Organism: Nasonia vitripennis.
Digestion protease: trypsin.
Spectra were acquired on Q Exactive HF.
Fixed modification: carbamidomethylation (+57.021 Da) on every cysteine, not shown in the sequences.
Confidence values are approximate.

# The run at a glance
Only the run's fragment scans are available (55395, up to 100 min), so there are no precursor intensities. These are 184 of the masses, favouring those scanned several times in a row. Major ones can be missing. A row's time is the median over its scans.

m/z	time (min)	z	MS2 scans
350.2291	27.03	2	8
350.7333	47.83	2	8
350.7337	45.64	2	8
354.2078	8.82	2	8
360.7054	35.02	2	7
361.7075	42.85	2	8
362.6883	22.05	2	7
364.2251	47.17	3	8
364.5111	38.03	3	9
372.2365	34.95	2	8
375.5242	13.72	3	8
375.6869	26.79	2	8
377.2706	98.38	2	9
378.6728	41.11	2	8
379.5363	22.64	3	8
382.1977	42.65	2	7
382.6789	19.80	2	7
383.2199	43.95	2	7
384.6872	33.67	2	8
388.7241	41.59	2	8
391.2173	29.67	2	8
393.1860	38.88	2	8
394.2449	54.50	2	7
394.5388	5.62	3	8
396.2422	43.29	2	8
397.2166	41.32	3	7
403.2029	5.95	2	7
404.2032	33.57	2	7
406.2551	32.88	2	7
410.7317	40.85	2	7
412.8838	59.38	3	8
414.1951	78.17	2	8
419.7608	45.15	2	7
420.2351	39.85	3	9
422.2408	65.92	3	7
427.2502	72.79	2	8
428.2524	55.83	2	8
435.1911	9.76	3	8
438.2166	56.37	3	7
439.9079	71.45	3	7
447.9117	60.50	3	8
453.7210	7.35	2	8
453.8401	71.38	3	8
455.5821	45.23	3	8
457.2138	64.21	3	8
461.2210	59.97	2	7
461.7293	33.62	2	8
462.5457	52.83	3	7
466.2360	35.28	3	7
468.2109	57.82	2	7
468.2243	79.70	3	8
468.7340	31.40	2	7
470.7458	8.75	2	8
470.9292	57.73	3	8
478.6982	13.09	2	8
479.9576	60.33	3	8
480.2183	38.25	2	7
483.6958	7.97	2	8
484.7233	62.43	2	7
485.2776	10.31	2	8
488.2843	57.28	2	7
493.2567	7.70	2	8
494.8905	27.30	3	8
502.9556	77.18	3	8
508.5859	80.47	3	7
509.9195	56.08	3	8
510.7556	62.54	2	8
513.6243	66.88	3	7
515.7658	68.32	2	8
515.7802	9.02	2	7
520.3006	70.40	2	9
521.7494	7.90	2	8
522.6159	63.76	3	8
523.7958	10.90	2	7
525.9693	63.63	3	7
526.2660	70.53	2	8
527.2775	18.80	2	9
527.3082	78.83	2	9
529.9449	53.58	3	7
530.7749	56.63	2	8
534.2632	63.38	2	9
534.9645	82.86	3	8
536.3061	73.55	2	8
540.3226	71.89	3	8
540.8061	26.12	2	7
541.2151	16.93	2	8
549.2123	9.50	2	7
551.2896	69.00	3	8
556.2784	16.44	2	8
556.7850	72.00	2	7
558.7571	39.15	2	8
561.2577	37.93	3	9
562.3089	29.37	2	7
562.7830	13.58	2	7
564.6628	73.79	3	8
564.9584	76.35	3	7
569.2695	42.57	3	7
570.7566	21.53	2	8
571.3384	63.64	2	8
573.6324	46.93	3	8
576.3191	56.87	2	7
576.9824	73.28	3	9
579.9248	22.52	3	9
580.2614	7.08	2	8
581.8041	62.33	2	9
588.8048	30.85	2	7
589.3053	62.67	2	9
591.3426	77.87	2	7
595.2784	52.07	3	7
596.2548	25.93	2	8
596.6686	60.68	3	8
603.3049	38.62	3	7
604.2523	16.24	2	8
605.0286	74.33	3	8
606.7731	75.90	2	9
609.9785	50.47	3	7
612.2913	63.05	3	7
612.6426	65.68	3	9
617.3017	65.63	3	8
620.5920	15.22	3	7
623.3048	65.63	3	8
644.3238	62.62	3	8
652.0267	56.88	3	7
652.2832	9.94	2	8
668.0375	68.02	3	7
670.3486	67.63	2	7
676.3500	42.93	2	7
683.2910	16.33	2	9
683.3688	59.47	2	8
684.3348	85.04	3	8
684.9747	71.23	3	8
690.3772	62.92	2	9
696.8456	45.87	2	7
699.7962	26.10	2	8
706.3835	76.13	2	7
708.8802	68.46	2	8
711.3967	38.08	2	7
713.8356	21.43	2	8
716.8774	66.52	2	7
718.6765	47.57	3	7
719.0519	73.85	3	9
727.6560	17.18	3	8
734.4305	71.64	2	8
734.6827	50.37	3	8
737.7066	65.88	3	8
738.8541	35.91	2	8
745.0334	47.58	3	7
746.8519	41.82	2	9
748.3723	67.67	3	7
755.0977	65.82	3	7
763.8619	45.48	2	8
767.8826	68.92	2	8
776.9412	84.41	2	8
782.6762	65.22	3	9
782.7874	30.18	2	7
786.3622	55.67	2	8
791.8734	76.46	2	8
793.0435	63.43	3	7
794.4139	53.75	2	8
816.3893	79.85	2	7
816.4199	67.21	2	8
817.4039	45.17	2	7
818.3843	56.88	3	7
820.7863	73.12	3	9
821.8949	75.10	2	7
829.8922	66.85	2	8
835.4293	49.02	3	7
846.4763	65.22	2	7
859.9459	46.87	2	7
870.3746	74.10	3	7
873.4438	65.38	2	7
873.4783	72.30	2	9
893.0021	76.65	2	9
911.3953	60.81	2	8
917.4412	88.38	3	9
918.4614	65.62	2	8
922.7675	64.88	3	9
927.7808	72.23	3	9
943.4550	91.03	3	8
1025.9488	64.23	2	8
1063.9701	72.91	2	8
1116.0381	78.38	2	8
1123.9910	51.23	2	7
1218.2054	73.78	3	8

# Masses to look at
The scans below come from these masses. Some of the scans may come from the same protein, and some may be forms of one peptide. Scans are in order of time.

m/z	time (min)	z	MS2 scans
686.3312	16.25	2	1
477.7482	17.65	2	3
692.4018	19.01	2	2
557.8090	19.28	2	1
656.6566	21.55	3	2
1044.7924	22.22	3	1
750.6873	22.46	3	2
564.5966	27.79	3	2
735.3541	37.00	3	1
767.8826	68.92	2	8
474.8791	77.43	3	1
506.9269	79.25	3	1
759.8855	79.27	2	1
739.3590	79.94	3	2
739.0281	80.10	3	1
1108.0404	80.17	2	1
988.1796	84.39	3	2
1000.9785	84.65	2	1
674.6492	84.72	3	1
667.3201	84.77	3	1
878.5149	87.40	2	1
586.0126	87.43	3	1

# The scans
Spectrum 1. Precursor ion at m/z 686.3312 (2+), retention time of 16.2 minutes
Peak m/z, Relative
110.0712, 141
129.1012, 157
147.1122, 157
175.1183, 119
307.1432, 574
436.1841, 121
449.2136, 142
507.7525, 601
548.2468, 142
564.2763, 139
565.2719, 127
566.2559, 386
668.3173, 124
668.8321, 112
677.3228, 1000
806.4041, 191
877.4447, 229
Rank 1: ELDHALEKECK 0.99
From: 97 kDa heat shock protein (A0A7M7H8Q3)
Marked peaks: 110.07 = immonium H, 129.10 = y1-H2O+, 147.11 = y1+, 307.14 = y2+, 436.18 = y3+, 507.75 = y8++, 548.25 = b5-H2O+, 564.28 = y4+, 565.27 = y9++, 566.26 = b5+, 677.32 = prec-H2O++, 806.40 = y6+, 877.44 = y7+

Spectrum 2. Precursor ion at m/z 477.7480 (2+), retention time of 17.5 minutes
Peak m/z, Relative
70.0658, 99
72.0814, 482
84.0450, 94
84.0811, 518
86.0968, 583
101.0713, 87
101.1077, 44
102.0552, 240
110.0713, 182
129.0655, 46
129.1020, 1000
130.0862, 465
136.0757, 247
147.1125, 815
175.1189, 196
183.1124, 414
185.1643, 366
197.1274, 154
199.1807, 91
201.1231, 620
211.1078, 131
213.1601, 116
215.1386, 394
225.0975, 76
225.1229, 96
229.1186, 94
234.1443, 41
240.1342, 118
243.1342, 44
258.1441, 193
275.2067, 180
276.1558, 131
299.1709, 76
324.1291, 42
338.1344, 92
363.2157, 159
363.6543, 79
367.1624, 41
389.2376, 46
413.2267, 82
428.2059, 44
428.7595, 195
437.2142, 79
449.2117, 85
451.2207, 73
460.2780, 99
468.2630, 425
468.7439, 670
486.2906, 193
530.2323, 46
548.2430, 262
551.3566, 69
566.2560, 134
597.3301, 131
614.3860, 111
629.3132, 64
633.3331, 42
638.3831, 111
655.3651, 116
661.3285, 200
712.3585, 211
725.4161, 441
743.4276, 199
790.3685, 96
Against scan 1, the neutral mass is about 417.17 Da lighter. The peaks in common include that scan's b5+ and y1+. Moved by the same mass, divided by the ion's charge: scan 1's y6+ to 389.24 (y3+ here), y7+ to 460.28 (y4+ here), y8++ to 299.17 (y5++ here).
Rank 1: ELDHALEK 0.99
From: 97 kDa heat shock protein (A0A7M7H8Q3)
Marked peaks: 84.05 = immonium E-H2O, 84.08 = immonium K-NH3, 86.10 = immonium L/I, 101.11 = immonium K, 102.06 = a1+, 110.07 = immonium H, 129.10 = y1-H2O+, 130.09 = y1-NH3+, 147.11 = y1+, 215.14 = a2+, 225.12 = b2-H2O+, 243.13 = b2+, 258.14 = y2-H2O+, 276.16 = y2+, 299.17 = y5++, 324.13 = int DHA, 389.24 = y3+, 413.23 = y7++, 437.21 = int LDHA, 460.28 = y4+, 468.74 = prec-H2O++, 548.24 = b5-H2O+, 566.26 = b5+, 597.33 = y5+, 661.33 = b6-H2O+, 712.36 = y6+, 790.37 = b7-H2O+

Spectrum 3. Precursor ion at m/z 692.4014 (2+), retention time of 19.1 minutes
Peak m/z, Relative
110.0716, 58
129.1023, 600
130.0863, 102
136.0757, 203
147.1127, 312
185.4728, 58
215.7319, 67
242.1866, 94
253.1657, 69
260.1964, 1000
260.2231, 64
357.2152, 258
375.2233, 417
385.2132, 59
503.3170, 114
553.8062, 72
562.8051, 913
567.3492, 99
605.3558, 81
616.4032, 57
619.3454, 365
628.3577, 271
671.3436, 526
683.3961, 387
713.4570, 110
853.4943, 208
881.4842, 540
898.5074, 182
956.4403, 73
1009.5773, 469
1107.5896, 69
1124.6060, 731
Rank 1: LRSQGEPIKDLK 0.99
From: 97 kDa heat shock protein (A0A7M7H8Q3)
Marked peaks: 129.10 = y1-H2O+, 130.09 = y1-NH3+, 147.11 = y1+, 242.19 = y2-H2O+, 253.17 = b2-NH3+, 260.20 = y2+, 357.22 = y3-H2O+, 375.22 = y3+, 503.32 = y4+, 553.81 = b10-H2O++, 562.81 = b10++, 567.35 = int PIKDL, 616.40 = y5+, 619.35 = b11++, 671.34 = b6+, 683.40 = prec-H2O++, 713.46 = y6+, 881.48 = b8+, 1009.58 = b9+, 1107.59 = b10-NH3+, 1124.61 = b10+

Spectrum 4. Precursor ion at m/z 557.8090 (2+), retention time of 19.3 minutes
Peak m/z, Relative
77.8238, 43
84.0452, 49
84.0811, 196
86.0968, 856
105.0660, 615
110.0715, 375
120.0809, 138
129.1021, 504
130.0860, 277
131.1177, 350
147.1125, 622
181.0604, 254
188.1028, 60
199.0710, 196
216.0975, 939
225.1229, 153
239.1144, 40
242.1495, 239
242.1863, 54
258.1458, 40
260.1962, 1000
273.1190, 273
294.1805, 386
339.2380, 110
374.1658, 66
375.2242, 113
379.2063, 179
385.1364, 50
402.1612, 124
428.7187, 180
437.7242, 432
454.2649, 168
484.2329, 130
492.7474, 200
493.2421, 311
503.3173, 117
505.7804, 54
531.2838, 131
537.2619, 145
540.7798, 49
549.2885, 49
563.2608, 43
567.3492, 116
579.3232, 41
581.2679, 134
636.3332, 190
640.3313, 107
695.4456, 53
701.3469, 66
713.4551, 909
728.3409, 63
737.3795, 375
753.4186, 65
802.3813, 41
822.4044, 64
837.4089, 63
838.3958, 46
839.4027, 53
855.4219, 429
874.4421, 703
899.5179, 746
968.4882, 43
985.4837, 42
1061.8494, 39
Against scan 3, this peptide measures about 269.18 Da lighter. Recurring here: scan 3's y1+, y2+, y3+, y4+ and y6+. Moved by the same mass: that scan's b6+ to 402.16 (b4+ here), b10+ to 855.42 (b8+ here).
Rank 1: SQGEPIKDLK 0.99
From: 97 kDa heat shock protein (A0A7M7H8Q3)
Marked peaks: 84.05 = immonium E-H2O, 84.08 = immonium K-NH3, 86.10 = immonium L/I, 129.10 = y1-H2O+, 130.09 = y1-NH3+, 147.11 = y1+, 188.10 = a2+, 199.07 = b2-NH3+, 216.10 = b2+, 242.19 = y2-H2O+, 260.20 = y2+, 273.12 = b3+, 339.24 = int PIK, 374.17 = a4+, 375.22 = y3+, 385.14 = b4-NH3+, 402.16 = b4+, 454.26 = int PIKD, 503.32 = y4+, 505.78 = y9-NH3++, 567.35 = int PIKDL, 695.45 = y6-H2O+, 713.46 = y6+, 837.41 = b8-H2O+, 838.40 = b8-NH3+, 855.42 = b8+, 899.52 = y8+
Probable co-eluting peptide: IQHTVNEFK [z=2] - 242.15 = b2+, 294.18 = y2+, 379.21 = b3+, 537.26 = y4+, 579.32 = b5+, 636.33 = y5+, 737.38 = y6+, 822.40 = b7+, 874.44 = y7+

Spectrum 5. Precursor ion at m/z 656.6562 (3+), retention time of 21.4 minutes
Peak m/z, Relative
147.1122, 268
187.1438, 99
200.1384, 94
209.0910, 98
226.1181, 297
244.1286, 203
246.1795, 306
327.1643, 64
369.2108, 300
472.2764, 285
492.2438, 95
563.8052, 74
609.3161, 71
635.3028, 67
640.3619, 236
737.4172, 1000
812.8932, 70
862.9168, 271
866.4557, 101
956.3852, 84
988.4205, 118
Rank 1: DKTDQDAEAKEPPAPEVK 0.90
From: 97 kDa heat shock protein (A0A7M7H8Q3)
Marked peaks: 147.11 = y1+, 200.14 = int AK, 226.12 = b2-H2O+, 244.13 = b2+, 246.18 = y2+, 327.16 = b3-H2O+, 369.21 = y7++, 472.28 = y4+, 492.24 = int PPAPE, 640.36 = y6+, 737.42 = y7+, 862.92 = y16++, 866.46 = y8+, 956.39 = b9-H2O+

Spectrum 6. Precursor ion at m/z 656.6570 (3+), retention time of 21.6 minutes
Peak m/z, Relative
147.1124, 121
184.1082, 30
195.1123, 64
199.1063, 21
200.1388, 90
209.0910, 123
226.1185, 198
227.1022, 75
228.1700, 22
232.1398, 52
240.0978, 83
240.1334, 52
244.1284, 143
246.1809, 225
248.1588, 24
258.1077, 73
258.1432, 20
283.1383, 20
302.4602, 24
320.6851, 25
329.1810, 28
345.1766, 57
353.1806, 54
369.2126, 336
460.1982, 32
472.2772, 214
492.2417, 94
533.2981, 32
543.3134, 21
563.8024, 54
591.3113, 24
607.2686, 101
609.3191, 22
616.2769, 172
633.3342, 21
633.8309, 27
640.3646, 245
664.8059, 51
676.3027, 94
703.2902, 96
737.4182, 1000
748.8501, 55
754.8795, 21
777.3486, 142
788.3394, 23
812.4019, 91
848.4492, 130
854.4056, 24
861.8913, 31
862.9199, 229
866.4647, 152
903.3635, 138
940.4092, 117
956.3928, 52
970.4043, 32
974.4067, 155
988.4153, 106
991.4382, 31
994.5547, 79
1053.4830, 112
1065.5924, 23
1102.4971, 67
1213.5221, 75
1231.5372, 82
Same precursor as scan 5 and at about the same time. Shared peaks include that scan's y1+, y2+, y4+, y6+, y7+, y7++, y8+ and y16++.
Rank 1: DKTDQDAEAKEPPAPEVK 0.99
From: 97 kDa heat shock protein (A0A7M7H8Q3)
Marked peaks: 147.11 = y1+, 195.11 = int PP, 200.14 = int AK, 226.12 = b2-H2O+, 227.10 = b2-NH3+, 228.17 = y2-H2O+, 240.13 = int KE-H2O, 244.13 = b2+, 246.18 = y2+, 258.14 = int KE, 320.69 = y6++, 329.18 = int EAK, 345.18 = b3+, 369.21 = y7++, 460.20 = b4+, 472.28 = y4+, 492.24 = int PPAPE, 533.30 = y10++, 543.31 = y5+, 591.31 = int PPAPEV, 607.27 = b11-H2O++, 616.28 = b11++, 633.33 = y12++, 633.83 = y12++ 13C, 640.36 = y6+, 664.81 = b12++, 703.29 = b6+, 737.42 = y7+, 748.85 = b14++, 754.88 = y14++, 812.40 = y15++, 848.45 = y8-H2O+, 854.41 = y16-NH3++, 861.89 = b16++, 862.92 = y16++, 866.46 = y8+, 903.36 = b8+, 956.39 = b9-H2O+, 974.41 = b9+, 994.55 = y9+, 1065.59 = y10+, 1102.50 = b10+, 1213.52 = b11-H2O+, 1231.54 = b11+

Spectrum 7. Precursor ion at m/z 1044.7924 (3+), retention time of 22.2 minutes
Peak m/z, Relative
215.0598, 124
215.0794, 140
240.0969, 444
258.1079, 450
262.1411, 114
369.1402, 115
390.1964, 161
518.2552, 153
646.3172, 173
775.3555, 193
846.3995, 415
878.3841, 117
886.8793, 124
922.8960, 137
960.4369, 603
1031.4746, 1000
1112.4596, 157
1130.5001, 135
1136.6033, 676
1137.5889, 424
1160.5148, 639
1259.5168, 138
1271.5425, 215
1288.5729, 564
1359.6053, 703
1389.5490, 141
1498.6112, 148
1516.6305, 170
Rank 1: EQTQQEKEEEEQQQAQEANAEQQQDK as its M+1 isotope 0.98
From: 97 kDa heat shock protein (A0A7M7H8Q3)
Marked peaks: 240.10 = b2-H2O+, 258.11 = b2+, 262.14 = y2+, 390.20 = y3+, 518.26 = y4+, 646.32 = y5+, 775.36 = y6+, 846.40 = y7+, 886.88 = b14++, 960.44 = y8+, 1031.47 = y9+, 1130.50 = b9+, 1160.51 = y10+, 1271.54 = y11-NH3+, 1288.57 = y11+, 1359.61 = y12+, 1498.61 = b12-H2O+, 1516.63 = b12+

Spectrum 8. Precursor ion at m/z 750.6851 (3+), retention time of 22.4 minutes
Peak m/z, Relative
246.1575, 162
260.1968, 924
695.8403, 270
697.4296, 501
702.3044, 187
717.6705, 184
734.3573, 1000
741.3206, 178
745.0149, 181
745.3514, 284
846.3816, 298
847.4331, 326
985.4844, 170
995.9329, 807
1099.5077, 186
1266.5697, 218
Rank 1: TSQNKGEDKYDHISEEEIK 0.90
From: 97 kDa heat shock protein (A0A7M7H8Q3)
Marked peaks: 260.20 = y2+, 695.84 = y11++, 702.30 = b12++, 734.36 = y6+, 745.01 = prec-NH3+++, 745.35 = b7+, 846.38 = y14++, 847.43 = y7+, 995.93 = b17++, 1099.51 = y9+, 1266.57 = b11+

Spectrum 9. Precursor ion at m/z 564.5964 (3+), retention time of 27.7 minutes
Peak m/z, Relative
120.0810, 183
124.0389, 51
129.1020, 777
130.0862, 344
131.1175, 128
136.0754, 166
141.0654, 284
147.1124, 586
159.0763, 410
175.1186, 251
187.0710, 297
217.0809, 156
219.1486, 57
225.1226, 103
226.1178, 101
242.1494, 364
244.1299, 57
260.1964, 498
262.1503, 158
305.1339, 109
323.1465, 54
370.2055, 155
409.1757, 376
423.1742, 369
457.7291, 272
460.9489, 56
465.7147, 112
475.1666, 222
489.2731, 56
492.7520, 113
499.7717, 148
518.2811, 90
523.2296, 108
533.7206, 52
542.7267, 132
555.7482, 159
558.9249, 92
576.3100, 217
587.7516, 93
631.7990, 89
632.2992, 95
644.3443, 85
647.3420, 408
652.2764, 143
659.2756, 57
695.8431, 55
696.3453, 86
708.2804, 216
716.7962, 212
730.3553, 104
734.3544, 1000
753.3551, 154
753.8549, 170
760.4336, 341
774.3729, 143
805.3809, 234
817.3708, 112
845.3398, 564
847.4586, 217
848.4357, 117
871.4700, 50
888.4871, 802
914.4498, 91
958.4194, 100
Relative to scan 8, the neutral mass is about 558.27 Da lighter. The peaks in common include scan 8's y2+, y6+ and y11++. Moved by the same mass, divided by the ion's charge: scan 8's b12++ to 423.17 (b7++ here), b17++ to 716.80 (b12++ here).
Rank 1: GEDKYDHISEEEIK 0.99
From: 97 kDa heat shock protein (A0A7M7H8Q3)
Marked peaks: 129.10 = y1-H2O+, 130.09 = y1-NH3+, 136.08 = immonium Y, 147.11 = y1+, 159.08 = a2+, 187.07 = b2+, 217.08 = int SE, 244.13 = int DK, 260.20 = y2+, 423.17 = b7++, 475.17 = int SEEE, 492.75 = y8++, 518.28 = y4+, 523.23 = b9++, 558.92 = prec-NH3+++, 587.75 = b10++, 631.80 = y10++, 632.30 = y10++ 13C, 652.28 = b11++, 695.84 = y11++, 696.35 = y11++ 13C, 708.28 = b6+, 716.80 = b12++, 734.35 = y6+, 753.36 = y12++, 753.85 = y12++ 13C, 845.34 = b7+, 958.42 = b8+
Probable co-eluting peptide: IQQLASTNVR [z=2] - 175.12 = y1+, 242.15 = b2+, 370.21 = b3+, 489.27 = y4+, 576.31 = y5+, 647.34 = y6+, 760.43 = y7+, 888.49 = y8+

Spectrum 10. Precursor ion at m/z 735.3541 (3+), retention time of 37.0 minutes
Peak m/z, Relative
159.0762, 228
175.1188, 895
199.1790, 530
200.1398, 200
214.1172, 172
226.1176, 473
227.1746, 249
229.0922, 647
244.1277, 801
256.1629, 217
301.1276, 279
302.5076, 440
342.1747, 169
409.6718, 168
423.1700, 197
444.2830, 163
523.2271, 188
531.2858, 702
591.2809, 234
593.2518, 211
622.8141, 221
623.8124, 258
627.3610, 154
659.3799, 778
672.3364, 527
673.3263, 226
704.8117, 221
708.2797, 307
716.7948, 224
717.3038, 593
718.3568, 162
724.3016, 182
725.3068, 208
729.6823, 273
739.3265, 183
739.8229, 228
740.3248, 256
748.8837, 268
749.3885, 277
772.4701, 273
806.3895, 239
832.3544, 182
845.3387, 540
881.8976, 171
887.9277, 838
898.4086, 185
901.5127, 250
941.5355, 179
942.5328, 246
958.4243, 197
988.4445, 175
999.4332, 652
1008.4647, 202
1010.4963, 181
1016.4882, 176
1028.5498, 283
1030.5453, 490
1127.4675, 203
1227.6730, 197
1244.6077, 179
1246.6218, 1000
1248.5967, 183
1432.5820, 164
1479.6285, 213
Relative to scan 9, this peptide measures about 512.27 Da heavier. Shared peaks include that scan's b6+, b7+, b7++, b8+, b9++ and b12++. Shifted by that mass, divided by the ion's charge: that scan's y1+ to 659.38 (y5+ here), y2+ to 772.47 (y6+ here), y4+ to 1030.55 (y8+ here), y6+ to 1246.62 (y10+ here), y8++ to 748.88 (y12++ here).
Rank 1: GEDKYDHISEEEIKQVER 0.99
From: 97 kDa heat shock protein (A0A7M7H8Q3)
Marked peaks: 159.08 = a2+, 175.12 = y1+, 244.13 = int DK, 423.17 = b7++, 523.23 = b9++, 531.29 = y4+, 593.25 = b5+, 623.81 = y10++, 659.38 = y5+, 673.33 = y16+++, 708.28 = b6+, 716.79 = b12++, 729.68 = prec-NH3+++, 748.88 = y12++, 749.39 = y12++ 13C, 772.47 = y6+, 806.39 = y13++, 845.34 = b7+, 887.93 = y14++, 901.51 = y7+, 958.42 = b8+, 1030.55 = y8+, 1246.62 = y10+, 1432.58 = b12+

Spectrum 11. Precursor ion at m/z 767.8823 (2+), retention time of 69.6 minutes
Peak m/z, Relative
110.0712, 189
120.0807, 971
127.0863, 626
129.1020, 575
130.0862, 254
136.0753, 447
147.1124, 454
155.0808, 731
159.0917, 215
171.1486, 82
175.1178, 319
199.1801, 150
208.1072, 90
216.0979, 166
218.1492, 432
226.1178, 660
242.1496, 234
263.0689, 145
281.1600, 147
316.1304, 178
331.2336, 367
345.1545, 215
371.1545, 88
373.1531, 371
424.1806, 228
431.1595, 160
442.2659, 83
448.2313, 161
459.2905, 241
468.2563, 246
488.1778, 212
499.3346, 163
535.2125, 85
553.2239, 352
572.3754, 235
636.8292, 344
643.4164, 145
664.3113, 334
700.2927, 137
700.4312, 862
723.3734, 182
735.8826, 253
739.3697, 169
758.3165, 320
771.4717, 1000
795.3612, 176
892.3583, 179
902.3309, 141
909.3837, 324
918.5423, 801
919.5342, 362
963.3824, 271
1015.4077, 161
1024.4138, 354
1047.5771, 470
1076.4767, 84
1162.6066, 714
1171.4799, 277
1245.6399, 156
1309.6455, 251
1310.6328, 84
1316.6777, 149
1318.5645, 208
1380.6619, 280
Rank 1: GPAM(+15.99)DEFAGALQLAK 0.99
From: 97 kDa heat shock protein (A0A7M7H8Q3)
Marked peaks: 120.08 = immonium F, 127.09 = a2+, 129.10 = y1-H2O+, 130.09 = y1-NH3+, 147.11 = y1+, 155.08 = b2+, 208.11 = b3-H2O+, 218.15 = y2+, 226.12 = b3+, 242.15 = int LQ, 263.07 = int M(+15.99)D, 316.13 = int PAM(+15.99), 331.23 = y3+, 373.15 = b4+, 424.18 = b5-CH4SO+, 431.16 = int PAM(+15.99)D, 442.27 = y4-NH3+, 459.29 = y4+, 488.18 = b5+, 553.22 = b6-CH4SO+, 572.38 = y5+, 643.42 = y6+, 700.29 = b7-CH4SO+, 700.43 = y7+, 735.88 = prec-CH4SO++, 739.37 = y14++, 771.47 = y8+, 892.36 = b9+, 918.54 = y9+, 963.38 = b10+, 1047.58 = y10+, 1076.48 = b11+, 1162.61 = y11+, 1245.64 = y12-CH4SO+, 1309.65 = y12+, 1316.68 = y13-CH4SO+, 1380.66 = y13+

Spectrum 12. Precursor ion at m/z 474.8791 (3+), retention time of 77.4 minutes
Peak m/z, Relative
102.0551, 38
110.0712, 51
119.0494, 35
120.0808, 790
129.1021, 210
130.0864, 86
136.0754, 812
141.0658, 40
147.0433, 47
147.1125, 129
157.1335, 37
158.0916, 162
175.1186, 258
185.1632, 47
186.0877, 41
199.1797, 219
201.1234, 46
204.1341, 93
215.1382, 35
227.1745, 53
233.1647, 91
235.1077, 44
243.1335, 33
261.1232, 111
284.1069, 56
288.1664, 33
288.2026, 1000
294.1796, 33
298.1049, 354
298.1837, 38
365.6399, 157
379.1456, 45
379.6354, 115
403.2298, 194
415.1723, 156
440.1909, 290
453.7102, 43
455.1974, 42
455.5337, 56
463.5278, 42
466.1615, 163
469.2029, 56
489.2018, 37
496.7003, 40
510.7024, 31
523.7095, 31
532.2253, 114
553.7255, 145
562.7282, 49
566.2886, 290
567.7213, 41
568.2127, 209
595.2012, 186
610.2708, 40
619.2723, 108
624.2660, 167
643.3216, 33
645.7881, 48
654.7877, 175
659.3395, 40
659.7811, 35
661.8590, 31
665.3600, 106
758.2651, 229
Rank 1: NALEEYVYDLR with a calcium ion in place of two protons (+37.947 Da) (unlocalised) 0.90
From: 97 kDa heat shock protein (A0A7M7H8Q3)
Marked peaks: 102.06 = immonium E, 136.08 = immonium Y, 158.09 = a2+, 175.12 = y1+, 186.09 = b2+, 288.20 = y2+, 403.23 = y3+, 466.16 = b4+, 469.20 = prec-NH3+++, 553.73 = y8-H2O++, 562.73 = y8++, 566.29 = y4+, 595.20 = b5+, 610.27 = y9-H2O++, 619.27 = y9++, 645.79 = y10-H2O++, 654.79 = y10++, 665.36 = y5+, 758.27 = b6+

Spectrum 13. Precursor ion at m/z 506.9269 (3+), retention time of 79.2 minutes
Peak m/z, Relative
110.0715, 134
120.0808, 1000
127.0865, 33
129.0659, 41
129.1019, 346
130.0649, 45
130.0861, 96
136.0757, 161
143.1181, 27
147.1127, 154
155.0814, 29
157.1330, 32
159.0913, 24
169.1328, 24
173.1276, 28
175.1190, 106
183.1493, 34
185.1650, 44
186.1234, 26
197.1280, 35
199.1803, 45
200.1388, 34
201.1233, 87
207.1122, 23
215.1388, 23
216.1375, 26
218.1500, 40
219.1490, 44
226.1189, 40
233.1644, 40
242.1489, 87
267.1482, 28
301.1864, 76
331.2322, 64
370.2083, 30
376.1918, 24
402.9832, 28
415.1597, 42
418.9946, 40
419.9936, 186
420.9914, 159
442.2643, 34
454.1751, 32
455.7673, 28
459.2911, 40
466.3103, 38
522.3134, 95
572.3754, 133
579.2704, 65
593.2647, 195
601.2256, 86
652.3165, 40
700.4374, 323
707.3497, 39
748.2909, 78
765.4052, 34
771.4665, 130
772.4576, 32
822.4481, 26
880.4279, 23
Against scan 11, this peptide measures about 15.99 Da lighter. Recurring here: that scan's b3+, y1+, y2+, y3+, y4+, y5+, y7+ and y8+.
Rank 1: GPAMDEFAGALQLAK 0.99
From: 97 kDa heat shock protein (A0A7M7H8Q3)
Marked peaks: 120.08 = immonium F, 127.09 = a2+, 129.07 = int AG, 129.10 = y1-H2O+, 130.09 = y1-NH3+, 147.11 = y1+, 155.08 = b2+, 200.14 = y2-H2O+, 201.12 = y2-NH3+, 218.15 = y2+, 226.12 = b3+, 242.15 = int LQ, 331.23 = y3+, 370.21 = int GALQ, 442.26 = y4-NH3+, 454.18 = b5-H2O+, 459.29 = y4+, 572.38 = y5+, 601.23 = b6+, 700.44 = y7+, 748.29 = b7+, 771.47 = y8+

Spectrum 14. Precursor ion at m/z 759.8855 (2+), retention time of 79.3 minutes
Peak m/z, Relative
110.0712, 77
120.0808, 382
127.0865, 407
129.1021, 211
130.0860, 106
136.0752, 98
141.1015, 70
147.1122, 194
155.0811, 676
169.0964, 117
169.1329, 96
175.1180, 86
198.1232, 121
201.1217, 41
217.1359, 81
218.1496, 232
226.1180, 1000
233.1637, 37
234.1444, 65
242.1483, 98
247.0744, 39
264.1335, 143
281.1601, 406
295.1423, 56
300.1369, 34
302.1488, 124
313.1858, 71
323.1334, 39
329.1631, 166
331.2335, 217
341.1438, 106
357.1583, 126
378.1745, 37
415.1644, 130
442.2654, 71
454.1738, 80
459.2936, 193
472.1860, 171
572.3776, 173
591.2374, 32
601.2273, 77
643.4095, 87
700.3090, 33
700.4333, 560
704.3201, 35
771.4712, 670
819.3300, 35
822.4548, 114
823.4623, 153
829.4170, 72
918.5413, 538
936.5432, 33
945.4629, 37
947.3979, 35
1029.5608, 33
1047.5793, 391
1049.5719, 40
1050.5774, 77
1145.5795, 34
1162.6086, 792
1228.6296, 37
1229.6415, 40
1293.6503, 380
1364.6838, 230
The same neutral mass as scan 13, in a different charge state and at about the same time. The peaks in common include that scan's b6+, y1+, y2+, y3+, y4+, y5+, y7+ and y8+.
Rank 1: GPAMDEFAGALQLAK 0.99
From: 97 kDa heat shock protein (A0A7M7H8Q3)
Marked peaks: 120.08 = immonium F, 127.09 = a2+, 129.10 = y1-H2O+, 130.09 = y1-NH3+, 141.10 = int PA-CO, 147.11 = y1+, 155.08 = b2+, 169.10 = int PA, 198.12 = a3+, 201.12 = y2-NH3+, 218.15 = y2+, 226.12 = b3+, 242.15 = int LQ, 247.07 = int MD, 300.14 = int PAM, 313.19 = int ALQ, 329.16 = a4+, 331.23 = y3+, 357.16 = b4+, 415.16 = int PAMD, 442.27 = y4-NH3+, 454.17 = b5-H2O+, 459.29 = y4+, 472.19 = b5+, 572.38 = y5+, 601.23 = b6+, 643.41 = y6+, 700.43 = y7+, 771.47 = y8+, 819.33 = b8+, 918.54 = y9+, 947.40 = b10+, 1047.58 = y10+, 1145.58 = y11-NH3+, 1162.61 = y11+, 1293.65 = y12+, 1364.68 = y13+

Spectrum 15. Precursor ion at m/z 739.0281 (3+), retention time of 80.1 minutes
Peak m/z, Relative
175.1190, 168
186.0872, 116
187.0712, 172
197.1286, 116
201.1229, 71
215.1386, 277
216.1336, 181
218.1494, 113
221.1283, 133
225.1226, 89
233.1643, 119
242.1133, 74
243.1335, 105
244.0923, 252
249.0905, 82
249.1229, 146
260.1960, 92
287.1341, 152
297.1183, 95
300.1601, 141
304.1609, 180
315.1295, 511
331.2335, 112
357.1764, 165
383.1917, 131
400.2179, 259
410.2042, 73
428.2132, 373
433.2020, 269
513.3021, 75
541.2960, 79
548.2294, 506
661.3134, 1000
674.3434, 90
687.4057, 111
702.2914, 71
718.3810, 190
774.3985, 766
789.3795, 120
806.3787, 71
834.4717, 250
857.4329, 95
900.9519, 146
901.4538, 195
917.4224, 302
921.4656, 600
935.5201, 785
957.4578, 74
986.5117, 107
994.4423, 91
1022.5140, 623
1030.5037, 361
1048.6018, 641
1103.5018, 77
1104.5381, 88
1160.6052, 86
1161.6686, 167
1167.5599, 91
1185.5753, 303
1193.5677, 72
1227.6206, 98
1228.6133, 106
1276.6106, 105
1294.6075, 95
Rank 1: SKISEEDQLYTFILDEER 0.99
From: 97 kDa heat shock protein (A0A7M7H8Q3)
Marked peaks: 175.12 = y1+, 201.12 = int IS, 216.13 = b2+, 221.13 = int TF-CO, 244.09 = int DQ, 249.12 = int TF, 287.13 = y2-NH3+, 304.16 = y2+, 357.18 = int DQL, 433.20 = y3+, 548.23 = y4+, 661.31 = y5+, 774.40 = y6+, 917.42 = b8+, 921.47 = y7+, 1022.51 = y8+, 1030.50 = b9+, 1167.56 = y9-H2O+, 1185.58 = y9+, 1193.57 = b10+, 1276.61 = b11-H2O+, 1294.61 = b11+
Probable co-eluting peptide: AGGEIITFDQLALK [z=2] - 186.09 = b3+, 260.20 = y2+, 315.13 = b4+, 331.23 = y3+, 428.21 = b5+, 541.30 = b6+, 687.41 = y6+, 834.47 = y7+, 935.52 = y8+, 1048.60 = y9+

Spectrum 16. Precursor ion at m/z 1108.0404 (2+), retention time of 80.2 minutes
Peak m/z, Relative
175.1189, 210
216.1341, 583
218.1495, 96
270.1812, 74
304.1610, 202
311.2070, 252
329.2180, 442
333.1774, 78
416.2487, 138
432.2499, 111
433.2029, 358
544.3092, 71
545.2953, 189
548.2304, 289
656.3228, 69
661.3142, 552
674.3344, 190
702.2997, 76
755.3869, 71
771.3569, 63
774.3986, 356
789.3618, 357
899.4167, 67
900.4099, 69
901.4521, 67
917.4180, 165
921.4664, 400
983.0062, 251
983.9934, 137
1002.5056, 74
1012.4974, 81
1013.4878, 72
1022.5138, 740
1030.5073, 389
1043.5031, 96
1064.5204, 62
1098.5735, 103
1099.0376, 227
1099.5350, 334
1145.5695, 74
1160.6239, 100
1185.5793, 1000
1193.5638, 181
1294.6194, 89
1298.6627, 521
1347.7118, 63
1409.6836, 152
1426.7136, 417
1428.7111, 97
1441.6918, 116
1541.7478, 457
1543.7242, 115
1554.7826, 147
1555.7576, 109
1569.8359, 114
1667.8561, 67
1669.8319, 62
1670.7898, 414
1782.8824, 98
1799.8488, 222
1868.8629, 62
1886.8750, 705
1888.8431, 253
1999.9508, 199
The same neutral mass as scan 15, in a different charge state and at about the same time. Recurring here: scan 15's y2+, y3+, y4+, y5+, y6+, y7+, y8+ and y9+.
Rank 1: SKISEEDQLYTFILDEER 0.99
From: 97 kDa heat shock protein (A0A7M7H8Q3)
Marked peaks: 175.12 = y1+, 216.13 = b2+, 304.16 = y2+, 311.21 = b3-H2O+, 329.22 = b3+, 416.25 = b4+, 433.20 = y3+, 545.30 = b5+, 548.23 = y4+, 656.32 = b6-H2O+, 661.31 = y5+, 674.33 = b6+, 771.36 = b7-H2O+, 774.40 = y6+, 789.36 = b7+, 899.42 = b8-H2O+, 900.41 = y14++, 917.42 = b8+, 921.47 = y7+, 1002.51 = a9+, 1012.50 = b9-H2O+, 1013.49 = b9-NH3+, 1022.51 = y8+, 1030.51 = b9+, 1064.52 = y17++, 1099.04 = prec-H2O++, 1099.54 = prec-NH3++, 1185.58 = y9+, 1193.56 = b10+, 1294.62 = b11+, 1298.66 = y10+, 1409.68 = y11-NH3+, 1426.71 = y11+, 1441.69 = b12+, 1541.75 = y12+, 1554.78 = b13+, 1667.86 = b14+, 1670.79 = y13+, 1782.88 = b15+, 1799.85 = y14+, 1868.86 = y15-H2O+, 1886.88 = y15+, 1999.95 = y16+

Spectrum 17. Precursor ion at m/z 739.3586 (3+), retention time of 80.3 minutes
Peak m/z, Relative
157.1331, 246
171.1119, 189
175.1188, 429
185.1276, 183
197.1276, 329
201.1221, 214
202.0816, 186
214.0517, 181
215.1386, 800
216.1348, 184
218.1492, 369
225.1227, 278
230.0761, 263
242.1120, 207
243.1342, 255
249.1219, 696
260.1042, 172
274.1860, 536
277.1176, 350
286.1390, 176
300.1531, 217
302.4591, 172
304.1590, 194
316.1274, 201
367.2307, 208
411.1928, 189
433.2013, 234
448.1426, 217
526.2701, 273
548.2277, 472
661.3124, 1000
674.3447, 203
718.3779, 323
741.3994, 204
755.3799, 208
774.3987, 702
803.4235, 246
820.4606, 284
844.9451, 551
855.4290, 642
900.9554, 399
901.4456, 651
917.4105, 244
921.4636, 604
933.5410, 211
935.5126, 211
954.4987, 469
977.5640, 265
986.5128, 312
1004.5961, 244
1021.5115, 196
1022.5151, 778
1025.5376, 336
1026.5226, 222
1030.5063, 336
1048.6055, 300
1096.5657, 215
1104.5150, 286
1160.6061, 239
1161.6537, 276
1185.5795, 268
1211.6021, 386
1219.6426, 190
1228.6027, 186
Rank 1: SKISEEDQLYTFILDEER as its M+1 isotope 0.85
From: 97 kDa heat shock protein (A0A7M7H8Q3)
Marked peaks: 175.12 = y1+, 216.13 = b2+, 304.16 = y2+, 433.20 = y3+, 548.23 = y4+, 661.31 = y5+, 674.34 = b6+, 774.40 = y6+, 917.41 = b8+, 921.46 = y7+, 1022.52 = y8+, 1030.51 = b9+, 1185.58 = y9+

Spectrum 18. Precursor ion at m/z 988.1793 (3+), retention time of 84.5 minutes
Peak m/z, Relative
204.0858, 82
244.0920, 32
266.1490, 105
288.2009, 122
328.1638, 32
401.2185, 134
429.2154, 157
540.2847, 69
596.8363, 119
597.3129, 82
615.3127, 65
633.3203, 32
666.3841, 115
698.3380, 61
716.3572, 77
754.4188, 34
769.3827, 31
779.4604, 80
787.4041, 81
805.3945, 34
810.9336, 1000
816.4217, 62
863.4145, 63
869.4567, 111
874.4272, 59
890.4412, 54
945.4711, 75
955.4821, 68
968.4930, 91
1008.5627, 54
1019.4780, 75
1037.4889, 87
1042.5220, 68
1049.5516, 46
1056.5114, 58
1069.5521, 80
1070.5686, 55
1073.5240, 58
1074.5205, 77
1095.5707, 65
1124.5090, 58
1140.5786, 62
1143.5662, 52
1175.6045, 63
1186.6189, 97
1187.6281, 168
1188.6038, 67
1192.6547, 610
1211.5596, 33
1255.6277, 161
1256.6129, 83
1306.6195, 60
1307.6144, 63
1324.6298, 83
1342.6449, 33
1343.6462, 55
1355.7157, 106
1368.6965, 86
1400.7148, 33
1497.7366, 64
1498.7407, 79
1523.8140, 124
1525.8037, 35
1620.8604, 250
Rank 1: SSPFTLTASYSSLPPAYPSTQIGTFTIK 0.90
From: 97 kDa heat shock protein (A0A7M7H8Q3)
Marked peaks: 266.15 = int PPA, 429.22 = int PPAY, 596.84 = y11++, 615.31 = b6-H2O+, 633.32 = b6+, 666.38 = y6+, 716.36 = b7-H2O+, 779.46 = y7+, 787.40 = b8-H2O+, 805.39 = b8+, 810.93 = y15++, 874.43 = b9-H2O+, 1008.56 = y9+, 1037.49 = b10-H2O+, 1070.57 = y20-H2O++, 1124.51 = b11-H2O+, 1192.65 = y11+, 1211.56 = b12-H2O+, 1324.63 = b13-H2O+, 1342.64 = b13+, 1355.72 = y12+, 1523.81 = y14+, 1620.86 = y15+

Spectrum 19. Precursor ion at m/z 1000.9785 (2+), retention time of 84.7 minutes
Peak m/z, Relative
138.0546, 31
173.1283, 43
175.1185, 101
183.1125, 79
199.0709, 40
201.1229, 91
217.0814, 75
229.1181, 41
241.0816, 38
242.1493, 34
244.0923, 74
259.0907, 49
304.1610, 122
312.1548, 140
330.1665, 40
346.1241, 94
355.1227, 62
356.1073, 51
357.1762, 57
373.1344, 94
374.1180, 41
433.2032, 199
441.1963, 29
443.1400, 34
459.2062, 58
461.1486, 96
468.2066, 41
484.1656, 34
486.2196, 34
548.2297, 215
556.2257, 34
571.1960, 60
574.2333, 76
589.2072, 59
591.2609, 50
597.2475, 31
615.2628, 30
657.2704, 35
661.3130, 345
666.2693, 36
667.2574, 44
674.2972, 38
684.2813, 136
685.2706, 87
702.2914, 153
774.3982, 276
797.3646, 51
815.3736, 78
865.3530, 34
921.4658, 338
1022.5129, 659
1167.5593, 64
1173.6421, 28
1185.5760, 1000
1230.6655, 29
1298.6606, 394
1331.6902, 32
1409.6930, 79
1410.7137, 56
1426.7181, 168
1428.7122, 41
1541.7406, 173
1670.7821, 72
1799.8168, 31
Rank 1: ISEEDQLYTFILDEER as its M+1 isotope 0.99
From: 97 kDa heat shock protein (A0A7M7H8Q3)
Marked peaks: 173.13 = a2+, 175.12 = y1+, 183.11 = b2-H2O+, 199.07 = int SE-H2O, 201.12 = b2+, 217.08 = int SE, 229.12 = int LD, 241.08 = int EE-H2O, 242.15 = int QL, 244.09 = int DQ, 259.09 = int EE, 304.16 = y2+, 312.15 = b3-H2O+, 330.17 = b3+, 346.12 = int SEE, 355.12 = int EDQ-H2O, 356.11 = int EED-H2O, 357.18 = int DQL, 373.13 = int EDQ, 374.12 = int EED, 433.20 = y3+, 441.20 = b4-H2O+, 459.21 = b4+, 461.15 = int SEED, 486.22 = int EDQL, 548.23 = y4+, 556.23 = b5-H2O+, 574.23 = b5+, 661.31 = y5+, 674.30 = a6+, 684.28 = b6-H2O+, 685.27 = b6-NH3+, 702.29 = b6+, 774.40 = y6+, 797.36 = b7-H2O+, 815.37 = b7+, 921.47 = y7+, 1022.51 = y8+, 1167.56 = y9-H2O+, 1185.58 = y9+, 1298.66 = y10+, 1409.69 = y11-NH3+, 1426.72 = y11+, 1541.74 = y12+, 1670.78 = y13+, 1799.82 = y14+

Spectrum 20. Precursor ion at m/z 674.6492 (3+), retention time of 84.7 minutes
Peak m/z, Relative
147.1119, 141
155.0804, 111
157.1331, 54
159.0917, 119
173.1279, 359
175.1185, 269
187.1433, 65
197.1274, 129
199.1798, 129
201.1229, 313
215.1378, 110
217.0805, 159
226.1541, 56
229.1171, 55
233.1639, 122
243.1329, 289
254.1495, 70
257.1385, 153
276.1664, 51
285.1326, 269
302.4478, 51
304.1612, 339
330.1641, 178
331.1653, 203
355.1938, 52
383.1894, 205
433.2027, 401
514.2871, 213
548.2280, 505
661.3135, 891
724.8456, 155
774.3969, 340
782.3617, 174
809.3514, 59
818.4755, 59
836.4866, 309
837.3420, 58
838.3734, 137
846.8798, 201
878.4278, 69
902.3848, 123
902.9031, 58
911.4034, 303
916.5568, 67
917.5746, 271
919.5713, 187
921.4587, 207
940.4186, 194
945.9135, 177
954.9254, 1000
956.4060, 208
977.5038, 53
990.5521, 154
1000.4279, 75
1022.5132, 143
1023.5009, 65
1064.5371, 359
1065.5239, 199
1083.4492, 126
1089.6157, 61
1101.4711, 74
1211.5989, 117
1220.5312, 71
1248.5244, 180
Against scan 15, this peptide measures about 193.14 Da lighter. Recurring here: scan 15's y1+, y2+, y3+, y4+, y5+, y6+, y7+ and y8+. Shifted by that mass: scan 15's b10+ to 1000.43 (b8+ here), b11+ to 1101.47 (b9+ here).
Rank 1: ISEEDQLYTFILDEER with a sodium ion in place of a proton (+21.982 Da) (unlocalised) 0.90
From: 97 kDa heat shock protein (A0A7M7H8Q3)
Marked peaks: 173.13 = a2+, 175.12 = y1+, 201.12 = b2+, 217.08 = int SE, 229.12 = int LD, 304.16 = y2+, 330.16 = b3+, 331.17 = y5++, 433.20 = y3+, 548.23 = y4+, 661.31 = y5+, 774.40 = y6+, 782.36 = y12++, 838.37 = y13-NH3++, 846.88 = y13++, 902.90 = y14-NH3++, 911.40 = y14++, 921.46 = y7+, 945.91 = y15-H2O++, 954.93 = y15++, 1000.43 = b8+, 1022.51 = y8+, 1083.45 = b9-H2O+, 1101.47 = b9+, 1248.52 = b10+

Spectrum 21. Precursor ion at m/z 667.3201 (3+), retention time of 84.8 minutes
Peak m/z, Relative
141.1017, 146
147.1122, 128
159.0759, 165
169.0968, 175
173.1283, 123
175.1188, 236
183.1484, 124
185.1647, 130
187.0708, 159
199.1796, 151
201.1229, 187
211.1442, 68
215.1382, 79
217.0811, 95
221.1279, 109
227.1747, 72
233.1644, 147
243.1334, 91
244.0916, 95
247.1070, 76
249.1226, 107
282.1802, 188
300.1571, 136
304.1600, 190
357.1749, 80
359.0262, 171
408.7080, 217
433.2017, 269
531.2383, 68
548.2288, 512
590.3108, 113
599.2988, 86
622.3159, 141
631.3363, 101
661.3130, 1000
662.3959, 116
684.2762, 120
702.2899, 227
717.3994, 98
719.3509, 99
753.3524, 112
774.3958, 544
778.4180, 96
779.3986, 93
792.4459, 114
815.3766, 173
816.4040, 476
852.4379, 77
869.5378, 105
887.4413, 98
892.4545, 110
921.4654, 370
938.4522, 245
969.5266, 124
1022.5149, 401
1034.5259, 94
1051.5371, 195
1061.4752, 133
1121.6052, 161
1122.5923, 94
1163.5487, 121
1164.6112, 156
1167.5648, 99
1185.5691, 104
Against scan 20, the neutral mass is about 21.99 Da lighter. Shared peaks include that scan's y1+, y2+, y3+, y4+, y5+, y6+, y7+ and y8+.
Rank 1: ISEEDQLYTFILDEER 0.99
From: 97 kDa heat shock protein (A0A7M7H8Q3)
Marked peaks: 173.13 = a2+, 175.12 = y1+, 199.18 = int IL-CO, 201.12 = b2+, 217.08 = int SE, 221.13 = int TF-CO, 227.17 = int IL, 244.09 = int DQ, 249.12 = int TF, 304.16 = y2+, 357.17 = int DQL, 433.20 = y3+, 548.23 = y4+, 661.31 = y5+, 684.28 = b6-H2O+, 702.29 = b6+, 774.40 = y6+, 815.38 = b7+, 921.47 = y7+, 1022.51 = y8+, 1061.48 = b9-H2O+, 1167.56 = y9-H2O+, 1185.57 = y9+

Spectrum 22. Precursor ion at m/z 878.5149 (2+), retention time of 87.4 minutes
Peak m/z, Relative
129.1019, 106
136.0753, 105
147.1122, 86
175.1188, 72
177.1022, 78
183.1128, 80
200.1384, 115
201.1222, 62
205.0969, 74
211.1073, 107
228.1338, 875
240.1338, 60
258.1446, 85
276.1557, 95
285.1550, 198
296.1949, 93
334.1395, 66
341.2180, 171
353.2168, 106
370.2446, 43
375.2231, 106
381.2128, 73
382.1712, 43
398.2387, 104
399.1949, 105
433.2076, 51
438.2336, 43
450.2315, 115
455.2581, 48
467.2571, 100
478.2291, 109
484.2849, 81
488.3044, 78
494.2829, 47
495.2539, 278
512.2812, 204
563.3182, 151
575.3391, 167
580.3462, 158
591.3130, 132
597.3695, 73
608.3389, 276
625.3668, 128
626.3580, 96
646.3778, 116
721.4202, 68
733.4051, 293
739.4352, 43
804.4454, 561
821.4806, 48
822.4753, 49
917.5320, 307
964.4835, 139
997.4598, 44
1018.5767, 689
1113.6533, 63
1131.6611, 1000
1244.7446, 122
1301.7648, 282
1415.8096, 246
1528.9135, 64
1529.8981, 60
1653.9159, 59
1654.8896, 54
Rank 1: INLNGILTIASASLVEK 0.99
From: 97 kDa heat shock protein (A0A7M7H8Q3)
Marked peaks: 129.10 = y1-H2O+, 147.11 = y1+, 183.11 = int SL-H2O, 200.14 = a2+, 201.12 = int SL, 211.11 = b2-NH3+, 228.13 = b2+, 258.14 = y2-H2O+, 276.16 = y2+, 285.16 = int LNG, 341.22 = b3+, 375.22 = y3+, 398.24 = int LNGI, 399.19 = int NLNG, 438.23 = b4-NH3+, 455.26 = b4+, 484.28 = a5+, 488.30 = y4+, 495.25 = b5-NH3+, 512.28 = b5+, 575.34 = y5+, 597.37 = a6+, 608.34 = b6-NH3+, 625.37 = b6+, 646.38 = y6+, 721.42 = b7-NH3+, 733.41 = y7+, 804.45 = y8+, 821.48 = b8-H2O+, 822.48 = b8-NH3+, 917.53 = y9+, 1018.58 = y10+, 1113.65 = y11-H2O+, 1131.66 = y11+, 1244.74 = y12+, 1301.76 = y13+, 1415.81 = y14+

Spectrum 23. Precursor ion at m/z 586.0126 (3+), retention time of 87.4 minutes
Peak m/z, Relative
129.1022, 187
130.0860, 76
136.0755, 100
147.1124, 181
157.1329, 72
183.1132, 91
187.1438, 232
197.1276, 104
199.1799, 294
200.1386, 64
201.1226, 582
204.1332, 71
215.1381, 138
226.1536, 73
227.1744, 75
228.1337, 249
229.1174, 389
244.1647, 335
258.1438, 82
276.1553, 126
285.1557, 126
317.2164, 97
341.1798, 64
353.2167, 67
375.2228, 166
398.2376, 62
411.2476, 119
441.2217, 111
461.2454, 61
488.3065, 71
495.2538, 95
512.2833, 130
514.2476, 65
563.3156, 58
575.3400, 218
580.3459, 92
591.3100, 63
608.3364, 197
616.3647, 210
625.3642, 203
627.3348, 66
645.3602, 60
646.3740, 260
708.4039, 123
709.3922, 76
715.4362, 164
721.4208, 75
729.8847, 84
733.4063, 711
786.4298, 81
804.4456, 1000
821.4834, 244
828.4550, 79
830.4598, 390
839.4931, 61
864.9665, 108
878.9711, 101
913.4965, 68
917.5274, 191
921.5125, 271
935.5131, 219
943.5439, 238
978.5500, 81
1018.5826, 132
Same neutral mass as scan 22, in a different charge state and at about the same time. Recurring here: that scan's y3+, y4+, y5+, y6+, y7+, y8+, y9+ and y10+.
Rank 1: INLNGILTIASASLVEK 0.99
From: 97 kDa heat shock protein (A0A7M7H8Q3)
Marked peaks: 129.10 = y1-H2O+, 130.09 = y1-NH3+, 147.11 = y1+, 183.11 = int SL-H2O, 187.14 = int LT-CO, 197.13 = int LT-H2O, 199.18 = int IL-CO, 200.14 = a2+, 201.12 = int SL, 215.14 = int LT, 227.17 = int IL, 228.13 = b2+, 258.14 = y2-H2O+, 276.16 = y2+, 285.16 = int LNG, 375.22 = y3+, 398.24 = int LNGI, 488.31 = y4+, 495.25 = b5-NH3+, 512.28 = b5+, 575.34 = y5+, 608.34 = b6-NH3+, 625.36 = b6+, 646.37 = y6+, 708.40 = y14++, 721.42 = b7-NH3+, 733.41 = y7+, 786.43 = y8-H2O+, 804.45 = y8+, 821.48 = b8-H2O+, 839.49 = b8+, 917.53 = y9+, 1018.58 = y10+
Probable co-eluting peptide: DLLDVADILGK [z=2] - 204.13 = y2+, 229.12 = b2+, 317.22 = y3+, 616.36 = y6+, 627.33 = b6+, 715.44 = y7+, 830.46 = y8+, 943.54 = y9+

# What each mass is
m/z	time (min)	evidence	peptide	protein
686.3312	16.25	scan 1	ELDHALEKECK	97 kDa heat shock protein (A0A7M7H8Q3)
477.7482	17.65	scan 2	ELDHALEK	97 kDa heat shock protein (A0A7M7H8Q3)
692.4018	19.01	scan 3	LRSQGEPIKDLK	97 kDa heat shock protein (A0A7M7H8Q3)
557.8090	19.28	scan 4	SQGEPIKDLK	97 kDa heat shock protein (A0A7M7H8Q3)
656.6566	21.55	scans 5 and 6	DKTDQDAEAKEPPAPEVK	97 kDa heat shock protein (A0A7M7H8Q3)
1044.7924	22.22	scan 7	EQTQQEKEEEEQQQAQEANAEQQQDK as its M+1 isotope	97 kDa heat shock protein (A0A7M7H8Q3)
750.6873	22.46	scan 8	TSQNKGEDKYDHISEEEIK	97 kDa heat shock protein (A0A7M7H8Q3)
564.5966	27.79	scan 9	GEDKYDHISEEEIK	97 kDa heat shock protein (A0A7M7H8Q3)
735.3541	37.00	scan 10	GEDKYDHISEEEIKQVER	97 kDa heat shock protein (A0A7M7H8Q3)
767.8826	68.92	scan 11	GPAM(+15.99)DEFAGALQLAK	97 kDa heat shock protein (A0A7M7H8Q3)
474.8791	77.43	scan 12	NALEEYVYDLR + a calcium ion in place of two protons (+37.947 Da) (site open)	97 kDa heat shock protein (A0A7M7H8Q3)
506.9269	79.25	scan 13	GPAMDEFAGALQLAK	97 kDa heat shock protein (A0A7M7H8Q3)
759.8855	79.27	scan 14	GPAMDEFAGALQLAK	97 kDa heat shock protein (A0A7M7H8Q3)
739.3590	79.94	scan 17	SKISEEDQLYTFILDEER as its M+1 isotope	97 kDa heat shock protein (A0A7M7H8Q3)
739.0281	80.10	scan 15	SKISEEDQLYTFILDEER	97 kDa heat shock protein (A0A7M7H8Q3)
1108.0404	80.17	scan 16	SKISEEDQLYTFILDEER	97 kDa heat shock protein (A0A7M7H8Q3)
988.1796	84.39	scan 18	SSPFTLTASYSSLPPAYPSTQIGTFTIK	97 kDa heat shock protein (A0A7M7H8Q3)
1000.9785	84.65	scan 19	ISEEDQLYTFILDEER as its M+1 isotope	97 kDa heat shock protein (A0A7M7H8Q3)
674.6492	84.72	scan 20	ISEEDQLYTFILDEER plus a sodium ion in place of a proton (+21.982 Da), site not determined	97 kDa heat shock protein (A0A7M7H8Q3)
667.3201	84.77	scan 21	ISEEDQLYTFILDEER	97 kDa heat shock protein (A0A7M7H8Q3)
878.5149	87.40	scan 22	INLNGILTIASASLVEK	97 kDa heat shock protein (A0A7M7H8Q3)
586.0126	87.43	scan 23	INLNGILTIASASLVEK	97 kDa heat shock protein (A0A7M7H8Q3)

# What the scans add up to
- Scans 1, 2, 3, 4, 5, 6, 7, 8, 9, 10, 11, 12, 13, 14, 15, 16, 17, 18, 19, 20, 21, 22 and 23: 15 peptides of 97 kDa heat shock protein (A0A7M7H8Q3). These scans cover residues 439-466, 485-501, 503-528, 530-547, 611-621, 637-665, 698-709, 716-730 and 738-760 of its 859 residues.